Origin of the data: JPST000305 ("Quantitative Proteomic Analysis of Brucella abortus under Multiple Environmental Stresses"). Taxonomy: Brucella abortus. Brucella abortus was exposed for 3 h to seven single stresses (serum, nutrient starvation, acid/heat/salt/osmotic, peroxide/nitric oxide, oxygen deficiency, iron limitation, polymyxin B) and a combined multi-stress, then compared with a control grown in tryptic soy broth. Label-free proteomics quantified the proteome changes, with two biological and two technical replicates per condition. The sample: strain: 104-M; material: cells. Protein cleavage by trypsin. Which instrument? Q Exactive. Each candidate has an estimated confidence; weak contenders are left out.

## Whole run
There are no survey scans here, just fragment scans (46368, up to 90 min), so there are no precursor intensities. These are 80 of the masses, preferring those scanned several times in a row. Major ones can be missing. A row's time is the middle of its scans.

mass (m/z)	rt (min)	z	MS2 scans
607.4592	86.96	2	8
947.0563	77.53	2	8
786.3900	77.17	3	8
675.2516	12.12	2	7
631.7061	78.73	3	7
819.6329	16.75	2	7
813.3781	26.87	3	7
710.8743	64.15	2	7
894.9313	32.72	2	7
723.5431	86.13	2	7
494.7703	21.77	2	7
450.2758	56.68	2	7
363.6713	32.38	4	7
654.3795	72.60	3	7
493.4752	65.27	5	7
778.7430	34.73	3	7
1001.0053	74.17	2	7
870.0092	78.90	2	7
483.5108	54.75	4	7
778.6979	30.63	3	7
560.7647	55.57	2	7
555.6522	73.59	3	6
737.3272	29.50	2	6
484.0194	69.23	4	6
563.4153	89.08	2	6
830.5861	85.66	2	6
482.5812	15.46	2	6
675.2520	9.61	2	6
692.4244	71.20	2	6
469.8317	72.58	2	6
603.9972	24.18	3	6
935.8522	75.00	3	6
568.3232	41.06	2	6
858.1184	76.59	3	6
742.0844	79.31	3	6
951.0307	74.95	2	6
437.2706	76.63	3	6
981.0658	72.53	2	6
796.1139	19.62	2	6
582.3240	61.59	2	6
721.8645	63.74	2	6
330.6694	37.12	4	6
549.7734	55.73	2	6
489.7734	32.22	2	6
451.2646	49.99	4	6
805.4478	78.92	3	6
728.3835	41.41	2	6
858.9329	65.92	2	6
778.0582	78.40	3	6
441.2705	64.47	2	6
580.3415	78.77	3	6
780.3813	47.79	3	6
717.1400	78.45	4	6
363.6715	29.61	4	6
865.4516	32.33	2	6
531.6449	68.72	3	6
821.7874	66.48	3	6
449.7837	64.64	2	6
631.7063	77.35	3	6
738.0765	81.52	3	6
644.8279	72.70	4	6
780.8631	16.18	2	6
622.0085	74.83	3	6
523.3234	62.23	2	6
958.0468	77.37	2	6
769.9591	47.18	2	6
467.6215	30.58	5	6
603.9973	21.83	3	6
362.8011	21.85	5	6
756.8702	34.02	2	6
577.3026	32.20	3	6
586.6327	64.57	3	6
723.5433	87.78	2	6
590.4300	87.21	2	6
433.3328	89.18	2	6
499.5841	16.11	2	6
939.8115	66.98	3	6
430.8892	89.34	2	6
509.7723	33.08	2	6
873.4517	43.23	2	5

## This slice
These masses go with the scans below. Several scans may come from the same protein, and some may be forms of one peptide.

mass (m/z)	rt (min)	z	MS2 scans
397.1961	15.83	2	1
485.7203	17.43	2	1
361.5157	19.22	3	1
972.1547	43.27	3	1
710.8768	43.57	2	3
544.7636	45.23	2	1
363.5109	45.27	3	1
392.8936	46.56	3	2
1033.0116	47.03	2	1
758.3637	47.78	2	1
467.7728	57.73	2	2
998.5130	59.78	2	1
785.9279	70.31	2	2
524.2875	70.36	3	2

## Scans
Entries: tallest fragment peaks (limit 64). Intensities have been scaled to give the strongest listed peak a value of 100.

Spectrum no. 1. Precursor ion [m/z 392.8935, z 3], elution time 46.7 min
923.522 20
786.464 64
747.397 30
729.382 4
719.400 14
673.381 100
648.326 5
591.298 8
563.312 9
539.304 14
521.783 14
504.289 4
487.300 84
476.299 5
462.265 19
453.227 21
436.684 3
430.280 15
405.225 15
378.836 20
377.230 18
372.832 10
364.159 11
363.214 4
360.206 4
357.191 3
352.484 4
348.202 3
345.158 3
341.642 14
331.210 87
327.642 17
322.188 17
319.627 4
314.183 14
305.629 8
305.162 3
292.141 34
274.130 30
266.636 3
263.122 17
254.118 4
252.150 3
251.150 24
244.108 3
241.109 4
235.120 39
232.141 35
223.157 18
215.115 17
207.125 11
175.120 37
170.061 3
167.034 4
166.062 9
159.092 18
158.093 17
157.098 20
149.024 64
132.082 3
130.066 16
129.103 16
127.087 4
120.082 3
Matches:
- VGPHLWGVVGR 99%
From: Cytochrome c, membrane-bound (BruAb1_0039, Q57FX5)
Peak labels: y6 at 673.381 | y3 at 331.210 | y5 at 487.300 | y7 at 786.464 | internal-PH at 235.120 | y1 at 175.120 | y2 at 232.141 | internal-GPH at 292.141 | b7 at 747.397 | internal-HL at 251.150 | y8 at 923.522 | b2 at 157.098 | y8++ at 462.265 | immonium W at 159.092 | internal-HL-CO at 223.157 | y1-NH3 at 158.093 | y2-NH3 at 215.115 | a2 at 129.103 | internal-GPHL at 405.225 | y4 at 430.280 | y10++ at 539.304 | a7 at 719.400 | y3-NH3 at 314.183 | internal-PH-CO at 207.125 | a5 at 476.299 | b7-H2O at 729.382 | b5 at 504.289 | internal-LWG at 357.191 | internal-PHL at 348.202 | internal-WG at 244.108

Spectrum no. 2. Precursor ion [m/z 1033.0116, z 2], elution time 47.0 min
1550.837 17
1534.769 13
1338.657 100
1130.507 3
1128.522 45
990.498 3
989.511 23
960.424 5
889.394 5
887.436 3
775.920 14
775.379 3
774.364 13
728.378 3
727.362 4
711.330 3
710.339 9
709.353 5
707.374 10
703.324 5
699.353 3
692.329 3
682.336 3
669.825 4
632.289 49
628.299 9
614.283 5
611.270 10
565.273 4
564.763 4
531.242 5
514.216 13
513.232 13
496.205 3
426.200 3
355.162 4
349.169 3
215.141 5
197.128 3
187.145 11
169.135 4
Matches:
- TLSDNPVPLPAADAAPADSDK 99%
From: Cytochrome c, membrane-bound (BruAb1_0039, Q57FX5)
Peak labels: y14 at 1338.657 | y6 at 632.289 | y12 at 1128.522 | b5-NH3 at 514.216 | y16 at 1534.769 | b5-H2O at 513.232 | y8 at 774.364 | a2 at 187.145 | b6-NH3 at 611.270 | b7-NH3 at 710.339 | b6 at 628.299 | y7 at 703.324 | b5 at 531.242 | y6-H2O at 614.283 | y10 at 960.424 | b2 at 215.141 | y9 at 889.394 | b7-H2O at 709.353 | y12++ at 564.763 | y14++ at 669.825 | b7 at 727.362 | internal-PAAD at 355.162 | b2-H2O at 197.128 | y3 at 349.169 | internal-DNPV at 426.200

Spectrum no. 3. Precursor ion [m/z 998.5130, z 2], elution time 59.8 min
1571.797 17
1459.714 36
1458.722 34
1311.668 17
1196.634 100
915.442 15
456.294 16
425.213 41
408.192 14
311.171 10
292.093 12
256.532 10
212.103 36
Matches:
- NPNVIFDPALSQDEPAIR 90%
From: YcjX family protein (BruAb1_1039, Q57D96)
Peak labels: y11 at 1196.634 | b4 at 425.213 | y13 iso1 at 1459.714 | b2 at 212.103 | y13 at 1458.722 | y14 at 1571.797 | y12 at 1311.668 | y4 at 456.294 | y8 at 915.442 | b4-NH3 at 408.192 | internal-PNV at 311.171

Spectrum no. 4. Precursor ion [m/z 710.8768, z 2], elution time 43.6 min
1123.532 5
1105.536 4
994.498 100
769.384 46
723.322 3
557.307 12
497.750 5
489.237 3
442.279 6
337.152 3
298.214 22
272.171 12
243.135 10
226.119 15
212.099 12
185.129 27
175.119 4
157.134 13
Matches:
- ALLEPQPDDAVPR 99%
From: YcjX family protein (BruAb1_1039, Q57D96)
Peak labels: y9 at 994.498 | y7 at 769.384 | b2 at 185.129 | b3 at 298.214 | internal-PQ at 226.119 | a2 at 157.134 | y5 at 557.307 | y2 at 272.171 | internal-LE at 243.135 | y4 at 442.279 | y9++ at 497.750 | y10 at 1123.532 | y10-H2O at 1105.536 | y1 at 175.119 | y9-NH3++ at 489.237

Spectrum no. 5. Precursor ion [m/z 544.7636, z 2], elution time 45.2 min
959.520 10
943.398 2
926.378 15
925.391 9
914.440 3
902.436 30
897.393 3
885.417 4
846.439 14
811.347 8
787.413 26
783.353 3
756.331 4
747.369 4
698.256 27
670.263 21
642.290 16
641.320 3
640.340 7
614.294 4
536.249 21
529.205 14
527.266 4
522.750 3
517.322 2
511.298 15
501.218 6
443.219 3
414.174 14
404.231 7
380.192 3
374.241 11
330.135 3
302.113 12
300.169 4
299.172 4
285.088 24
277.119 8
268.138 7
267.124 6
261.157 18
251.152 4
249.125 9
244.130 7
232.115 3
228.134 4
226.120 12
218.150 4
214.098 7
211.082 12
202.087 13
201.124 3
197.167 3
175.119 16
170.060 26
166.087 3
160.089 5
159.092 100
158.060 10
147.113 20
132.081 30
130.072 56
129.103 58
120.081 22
Matches:
- WDFEHLNK 99%
From: Cytochrome c, membrane-bound (BruAb1_0039, Q57FX5)
Peak labels: immonium W at 159.092 | y1-H2O at 129.103 | y7 at 902.436 | y6 at 787.413 | immonium F at 120.081 | precursor-NH3++ at 536.249 | y1 at 147.113 | y2 at 261.157 | y4 at 511.298 | internal-FEH at 414.174 | internal-DFEH at 529.205 | b2 at 302.113 | y3 at 374.241 | b7-NH3 at 925.391 | y2-NH3 at 244.130 | y5 at 640.340 | y7-NH3 at 885.417 | internal-FEHL at 527.266 | internal-EHL at 380.192

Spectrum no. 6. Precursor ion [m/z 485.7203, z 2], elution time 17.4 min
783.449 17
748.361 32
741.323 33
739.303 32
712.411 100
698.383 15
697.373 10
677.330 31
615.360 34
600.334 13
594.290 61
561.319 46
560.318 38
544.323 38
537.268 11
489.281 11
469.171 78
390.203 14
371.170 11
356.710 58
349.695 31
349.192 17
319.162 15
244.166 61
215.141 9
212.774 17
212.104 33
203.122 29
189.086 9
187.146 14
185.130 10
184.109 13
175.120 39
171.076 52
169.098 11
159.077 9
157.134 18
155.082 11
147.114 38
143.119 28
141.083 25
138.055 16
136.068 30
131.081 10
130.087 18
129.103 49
Matches:
- GTAM[+15.9949]GFAGDK 99%
From: Cytochrome c, membrane-bound (BruAb1_0039, Q57FX5)
Peak labels: y6 at 594.290 | y1-H2O at 129.103 | y1 at 147.114 | y7 at 741.323 | b3-H2O at 212.104 | y8-CH4SO at 748.361 | y7-CH4SO at 677.330 | y1-NH3 at 130.087 | y3 at 319.162 | y4 at 390.203 | y5 at 537.268 | y7++ at 371.170 | a2 at 131.081 | b2 at 159.077

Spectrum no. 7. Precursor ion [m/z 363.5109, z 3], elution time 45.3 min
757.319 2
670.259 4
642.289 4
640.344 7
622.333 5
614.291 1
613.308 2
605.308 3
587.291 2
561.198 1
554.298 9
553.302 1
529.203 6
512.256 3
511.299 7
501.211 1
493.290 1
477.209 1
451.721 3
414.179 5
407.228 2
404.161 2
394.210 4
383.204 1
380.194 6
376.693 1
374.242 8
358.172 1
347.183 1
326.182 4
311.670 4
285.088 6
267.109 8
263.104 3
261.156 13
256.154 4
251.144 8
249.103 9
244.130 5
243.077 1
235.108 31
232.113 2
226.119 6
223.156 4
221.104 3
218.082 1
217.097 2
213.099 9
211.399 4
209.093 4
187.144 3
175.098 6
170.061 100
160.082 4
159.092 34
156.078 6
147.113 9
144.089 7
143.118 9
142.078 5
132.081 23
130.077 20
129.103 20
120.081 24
Same neutral mass as scan 5, in a different charge state and at about the same time. Recurring here: scan 5's y1, y2, y3, y4 and y5.
Matches:
- WDFEHLNK 99%
From: Cytochrome c, membrane-bound (BruAb1_0039, Q57FX5)
Peak labels: immonium W at 159.092 | immonium F at 120.081 | y1-H2O at 129.103 | y2 at 261.156 | y1 at 147.113 | y3 at 374.242 | y4 at 511.299 | y5 at 640.344 | internal-DFEH at 529.203 | internal-EHL at 380.194 | y2-NH3 at 244.130 | internal-FEH at 414.179 | y5-H2O at 622.333 | y4++ at 256.154 | y5-H2O++ at 311.670 | y6++ at 394.210 | y7++ at 451.721 | y4-H2O at 493.290

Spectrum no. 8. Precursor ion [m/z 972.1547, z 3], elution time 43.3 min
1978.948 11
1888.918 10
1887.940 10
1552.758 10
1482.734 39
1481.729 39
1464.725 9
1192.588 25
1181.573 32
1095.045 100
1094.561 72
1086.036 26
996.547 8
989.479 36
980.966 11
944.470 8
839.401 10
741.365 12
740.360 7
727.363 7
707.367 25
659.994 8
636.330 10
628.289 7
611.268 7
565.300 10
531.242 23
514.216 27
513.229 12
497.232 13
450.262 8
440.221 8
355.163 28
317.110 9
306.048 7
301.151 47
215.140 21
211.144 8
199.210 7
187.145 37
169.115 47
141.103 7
Against scan 2, this peptide measures about 849.43 Da heavier. Shared peaks include scan 2's b2, b5, b6 and b7. Shifted by that mass, divided by the ion's charge: scan 2's y6 to 1481.729 (y15 here), y7 to 1552.758 (y16 here), y12++ to 989.479 (y21++ here), y14++ to 1094.561 (y23++ here).
Matches:
- TLSDNPVPLPAADAAPADSDKKPAEAAPAN 90%
From: Cytochrome c, membrane-bound (BruAb1_0039, Q57FX5)
Peak labels: y23++ at 1094.561 | y3 at 301.151 | y15 iso1 at 1482.734 | y15 at 1481.729 | a2 at 187.145 | y21++ at 989.479 | y12-NH3 at 1181.573 | y4-NH3 at 355.163 | b5-NH3 at 514.216 | y23-NH3++ at 1086.036 | b5 at 531.242 | b2 at 215.140 | y15++ at 741.365 | b5-H2O at 513.229 | y21-NH3++ at 980.966 | y16 at 1552.758 | internal-PLPAAD at 565.300 | internal-SDN at 317.110 | internal-PL at 211.144 | y10 at 996.547 | y8 at 740.360 | b6-NH3 at 611.268 | b6 at 628.289 | b7 at 727.363

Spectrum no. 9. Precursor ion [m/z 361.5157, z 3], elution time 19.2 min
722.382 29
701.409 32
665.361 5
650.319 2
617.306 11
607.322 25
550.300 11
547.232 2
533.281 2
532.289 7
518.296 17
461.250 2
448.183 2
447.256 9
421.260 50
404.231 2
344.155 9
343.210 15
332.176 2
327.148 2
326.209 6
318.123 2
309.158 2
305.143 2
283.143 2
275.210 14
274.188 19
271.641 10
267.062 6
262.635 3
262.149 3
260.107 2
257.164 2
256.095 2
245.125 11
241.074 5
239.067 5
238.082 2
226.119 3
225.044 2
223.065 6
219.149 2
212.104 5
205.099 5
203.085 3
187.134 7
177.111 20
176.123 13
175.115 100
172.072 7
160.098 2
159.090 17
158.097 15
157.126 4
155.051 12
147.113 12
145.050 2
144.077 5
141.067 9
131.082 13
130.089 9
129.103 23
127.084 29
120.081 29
Matches:
- GTAMGFAGDKK 99%
From: Cytochrome c, membrane-bound (BruAb1_0039, Q57FX5)
Peak labels: immonium F at 120.081 | y7 at 722.382 | y1-H2O at 129.103 | y5 at 518.296 | y2 at 275.210 | a2 at 131.082 | y1 at 147.113 | y4 at 447.256 | b2-H2O at 141.067 | b3-H2O at 212.104 | y6 at 665.361 | b6-H2O at 547.232 | internal-AMG at 260.107

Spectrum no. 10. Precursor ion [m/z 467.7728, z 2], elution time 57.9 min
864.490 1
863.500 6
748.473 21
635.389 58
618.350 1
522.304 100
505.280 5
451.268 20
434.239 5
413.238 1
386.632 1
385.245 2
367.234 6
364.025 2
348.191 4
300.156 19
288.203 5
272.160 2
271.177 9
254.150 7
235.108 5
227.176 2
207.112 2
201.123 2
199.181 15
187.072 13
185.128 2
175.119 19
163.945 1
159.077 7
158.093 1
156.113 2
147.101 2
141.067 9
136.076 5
Matches:
- ADLIAYLR 99%
From: Cytochrome c, membrane-bound (BruAb1_0039, Q57FX5)
Peak labels: y4 at 522.304 | y5 at 635.389 | y6 at 748.473 | y3 at 451.268 | b3 at 300.156 | y1 at 175.119 | internal-LI-CO at 199.181 | b2 at 187.072 | y2-NH3 at 271.177 | a2 at 159.077 | y7 at 863.500 | y3-NH3 at 434.239 | internal-AY at 235.108 | y2 at 288.203 | immonium Y at 136.076 | y4-NH3 at 505.280 | internal-IAY at 348.191 | internal-IA at 185.128 | a4 at 385.245 | a3 at 272.160 | internal-AY-CO at 207.112 | internal-LI at 227.176 | y1-NH3 at 158.093 | b4 at 413.238

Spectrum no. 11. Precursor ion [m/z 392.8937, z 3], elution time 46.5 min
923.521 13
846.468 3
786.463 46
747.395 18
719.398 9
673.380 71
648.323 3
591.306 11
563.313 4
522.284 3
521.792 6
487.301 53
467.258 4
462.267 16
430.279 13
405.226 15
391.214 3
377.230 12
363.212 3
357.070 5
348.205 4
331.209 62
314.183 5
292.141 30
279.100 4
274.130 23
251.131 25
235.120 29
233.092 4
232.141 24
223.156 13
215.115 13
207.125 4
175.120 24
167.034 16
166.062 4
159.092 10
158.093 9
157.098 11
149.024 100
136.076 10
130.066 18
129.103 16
The same precursor as scan 1 and at about the same time. The peaks in common include scan 1's y2, y3, y4, y5, y6, y7, y8 and y8++.
Matches:
- VGPHLWGVVGR 99%
From: Cytochrome c, membrane-bound (BruAb1_0039, Q57FX5)
Peak labels: y6 at 673.380 | y3 at 331.209 | y5 at 487.301 | y7 at 786.463 | internal-GPH at 292.141 | internal-PH at 235.120 | y1 at 175.120 | y2 at 232.141 | b7 at 747.395 | y8++ at 462.267 | a2 at 129.103 | internal-GPHL at 405.226 | y4 at 430.279 | y8 at 923.521 | y2-NH3 at 215.115 | b2 at 157.098 | internal-PHLWG at 591.306 | immonium W at 159.092 | a7 at 719.398 | y1-NH3 at 158.093 | y3-NH3 at 314.183 | internal-PH-CO at 207.125 | internal-PHL at 348.205 | b4 at 391.214 | b8 at 846.468 | a4 at 363.212

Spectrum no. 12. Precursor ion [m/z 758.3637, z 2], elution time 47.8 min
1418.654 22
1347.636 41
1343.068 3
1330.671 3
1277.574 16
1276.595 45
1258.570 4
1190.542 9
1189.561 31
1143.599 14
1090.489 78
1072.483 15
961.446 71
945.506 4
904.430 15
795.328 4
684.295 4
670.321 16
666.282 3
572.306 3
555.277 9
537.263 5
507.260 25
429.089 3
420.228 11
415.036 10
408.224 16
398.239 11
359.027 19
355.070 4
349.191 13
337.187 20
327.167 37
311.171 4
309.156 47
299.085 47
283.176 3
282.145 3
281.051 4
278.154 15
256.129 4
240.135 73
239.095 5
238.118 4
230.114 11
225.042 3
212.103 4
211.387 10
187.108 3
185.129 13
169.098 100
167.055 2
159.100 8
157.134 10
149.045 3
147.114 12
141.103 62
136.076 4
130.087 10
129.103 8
Matches:
- PAASVEGFSYSAAMK 99%
From: Cytochrome c, membrane-bound (BruAb1_0039, Q57FX5)
Peak labels: b2 at 169.098 | y10 at 1090.489 | b3 at 240.135 | y9 at 961.446 | a2 at 141.103 | b4-H2O at 309.156 | y12 at 1276.595 | y13 at 1347.636 | b4 at 327.167 | y11 at 1189.561 | y5 at 507.260 | y14 at 1418.654 | b5-H2O at 408.224 | y6 at 670.321 | y2 at 278.154 | y10-H2O at 1072.483 | y8 at 904.430 | y3 at 349.191 | y1 at 147.114 | y4 at 420.228 | internal-AAS at 230.114 | y1-NH3 at 130.087 | b6 at 555.277 | y1-H2O at 129.103 | b6-H2O at 537.263 | internal-AAS-H2O at 212.103 | y12-H2O at 1258.570 | immonium Y at 136.076 | internal-SV at 187.108

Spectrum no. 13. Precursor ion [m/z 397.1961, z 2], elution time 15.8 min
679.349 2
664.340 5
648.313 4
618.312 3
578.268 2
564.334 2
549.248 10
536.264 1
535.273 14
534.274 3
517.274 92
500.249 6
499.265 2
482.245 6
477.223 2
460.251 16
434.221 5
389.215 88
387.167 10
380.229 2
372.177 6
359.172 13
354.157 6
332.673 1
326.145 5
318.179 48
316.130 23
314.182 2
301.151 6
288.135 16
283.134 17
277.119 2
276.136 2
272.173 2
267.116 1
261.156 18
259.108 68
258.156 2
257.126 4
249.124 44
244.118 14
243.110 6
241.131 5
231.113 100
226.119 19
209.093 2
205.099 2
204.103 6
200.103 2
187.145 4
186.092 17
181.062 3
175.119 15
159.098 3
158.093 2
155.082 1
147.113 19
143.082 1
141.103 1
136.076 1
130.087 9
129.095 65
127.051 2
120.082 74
Matches:
- EFGAAGNK 99%
From: Cytochrome c, membrane-bound (BruAb1_0039, Q57FX5)
Peak labels: y6 at 517.274 | y4 at 389.215 | immonium F at 120.082 | b2-H2O at 259.108 | y3 at 318.179 | a2 at 249.124 | b3-H2O at 316.130 | y1 at 147.113 | y2 at 261.156 | y5 at 460.251 | b4-H2O at 387.167 | y1-NH3 at 130.087 | y3-NH3 at 301.151 | internal-AGN at 243.110 | y6-NH3 at 500.249 | y7 at 664.340 | internal-GAAG at 257.126 | internal-GAA at 200.103 | internal-FG at 205.099 | b2 at 277.119 | internal-FGA at 276.136 | y7++ at 332.673 | internal-AA at 143.082

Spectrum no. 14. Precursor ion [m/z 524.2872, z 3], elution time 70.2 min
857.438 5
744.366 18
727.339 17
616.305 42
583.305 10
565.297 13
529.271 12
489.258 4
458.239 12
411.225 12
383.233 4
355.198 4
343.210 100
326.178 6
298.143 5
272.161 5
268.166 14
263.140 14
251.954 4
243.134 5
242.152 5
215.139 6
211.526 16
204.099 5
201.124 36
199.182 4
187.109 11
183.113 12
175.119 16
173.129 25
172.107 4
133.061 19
Matches:
- EVSIATLLQSADPAR 99%
From: Cytochrome c, membrane-bound (BruAb1_0039, Q57FX5)
Peak labels: y3 at 343.210 | y6 at 616.305 | a2 at 201.124 | y7 at 744.366 | y7-NH3 at 727.339 | y1 at 175.119 | b4-H2O at 411.225 | y4 at 458.239 | y5 at 529.271 | internal-VS at 187.109 | b6-H2O at 583.305 | internal-TL at 215.139 | y3-NH3 at 326.178 | y8 at 857.438 | internal-SIA at 272.161 | b3-H2O at 298.143 | internal-LQ at 242.152 | y3++ at 172.107

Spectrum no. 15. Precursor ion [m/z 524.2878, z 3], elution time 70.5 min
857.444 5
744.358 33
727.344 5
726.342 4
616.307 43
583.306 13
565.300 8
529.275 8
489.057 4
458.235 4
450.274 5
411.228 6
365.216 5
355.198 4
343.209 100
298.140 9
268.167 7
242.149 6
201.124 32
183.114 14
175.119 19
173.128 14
The same precursor as scan 14 and at about the same time. Shared peaks include that scan's y1, y3, y4, y5, y6, y7 and y8.
Matches:
- EVSIATLLQSADPAR 99%
From: Cytochrome c, membrane-bound (BruAb1_0039, Q57FX5)
Peak labels: y3 at 343.209 | y6 at 616.307 | y7 at 744.358 | a2 at 201.124 | y1 at 175.119 | b6-H2O at 583.306 | b3-H2O at 298.140 | y5 at 529.275 | b4-H2O at 411.228 | internal-LQ at 242.149 | y7-NH3 at 727.344 | y8 at 857.444 | y4 at 458.235

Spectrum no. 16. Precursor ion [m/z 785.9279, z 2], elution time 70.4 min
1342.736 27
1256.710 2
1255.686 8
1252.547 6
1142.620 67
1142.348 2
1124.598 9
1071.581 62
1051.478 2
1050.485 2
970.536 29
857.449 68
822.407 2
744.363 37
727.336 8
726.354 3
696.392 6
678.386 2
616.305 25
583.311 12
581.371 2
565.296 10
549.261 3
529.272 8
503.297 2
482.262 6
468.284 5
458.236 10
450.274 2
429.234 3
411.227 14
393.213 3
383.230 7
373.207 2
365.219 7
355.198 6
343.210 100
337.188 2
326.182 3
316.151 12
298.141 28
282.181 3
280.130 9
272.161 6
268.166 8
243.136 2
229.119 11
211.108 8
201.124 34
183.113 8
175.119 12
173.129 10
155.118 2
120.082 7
The same neutral mass as scan 15, in a different charge state and at about the same time. Shared peaks include scan 15's y1, y3, y4, y5, y6, y7 and y8.
Matches:
- EVSIATLLQSADPAR 99%
From: Cytochrome c, membrane-bound (BruAb1_0039, Q57FX5)
Peak labels: y3 at 343.210 | y8 at 857.449 | y11 at 1142.620 | y10 at 1071.581 | y7 at 744.363 | a2 at 201.124 | y9 at 970.536 | b3-H2O at 298.141 | y13 at 1342.736 | y6 at 616.305 | b4-H2O at 411.227 | b6-H2O at 583.311 | y1 at 175.119 | b3 at 316.151 | b2 at 229.119 | y4 at 458.236 | y11-H2O at 1124.598 | y5 at 529.272 | y7-NH3 at 727.336 | b2-H2O at 211.108 | b5-H2O at 482.262 | b7-H2O at 696.392 | internal-SIA at 272.161 | y3-NH3 at 326.182 | y7-H2O at 726.354 | b4 at 429.234 | internal-SIAT at 373.207

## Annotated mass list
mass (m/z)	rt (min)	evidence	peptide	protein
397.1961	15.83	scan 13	EFGAAGNK	Cytochrome c, membrane-bound (Q57FX5)
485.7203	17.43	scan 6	GTAM[+15.9949]GFAGDK	Cytochrome c, membrane-bound (Q57FX5)
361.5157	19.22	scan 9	GTAMGFAGDKK	Cytochrome c, membrane-bound (Q57FX5)
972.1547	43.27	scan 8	TLSDNPVPLPAADAAPADSDKKPAEAAPAN	Cytochrome c, membrane-bound (Q57FX5)
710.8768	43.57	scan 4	ALLEPQPDDAVPR	YcjX family protein (Q57D96)
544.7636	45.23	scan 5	WDFEHLNK	Cytochrome c, membrane-bound (Q57FX5)
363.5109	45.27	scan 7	WDFEHLNK	Cytochrome c, membrane-bound (Q57FX5)
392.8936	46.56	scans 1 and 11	VGPHLWGVVGR	Cytochrome c, membrane-bound (Q57FX5)
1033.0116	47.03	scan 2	TLSDNPVPLPAADAAPADSDK	Cytochrome c, membrane-bound (Q57FX5)
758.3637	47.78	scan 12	PAASVEGFSYSAAMK	Cytochrome c, membrane-bound (Q57FX5)
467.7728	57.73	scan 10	ADLIAYLR	Cytochrome c, membrane-bound (Q57FX5)
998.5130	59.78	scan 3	NPNVIFDPALSQDEPAIR	YcjX family protein (Q57D96)
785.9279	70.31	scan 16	EVSIATLLQSADPAR	Cytochrome c, membrane-bound (Q57FX5)
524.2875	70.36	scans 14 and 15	EVSIATLLQSADPAR	Cytochrome c, membrane-bound (Q57FX5)

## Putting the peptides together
- Scans 1, 2, 5, 6, 7, 8, 9, 10, 11, 12, 13, 14, 15 and 16: 10 peptides of Cytochrome c, membrane-bound (BruAb1_0039, Q57FX5). These scans cover residues 62-76, 98-139, 150-160 and 165-202 of its 202 residues.
- Scans 3 and 4: 2 peptides of YcjX family protein (BruAb1_1039, Q57D96). These scans cover residues 73-85 and 431-448 of its 486 residues.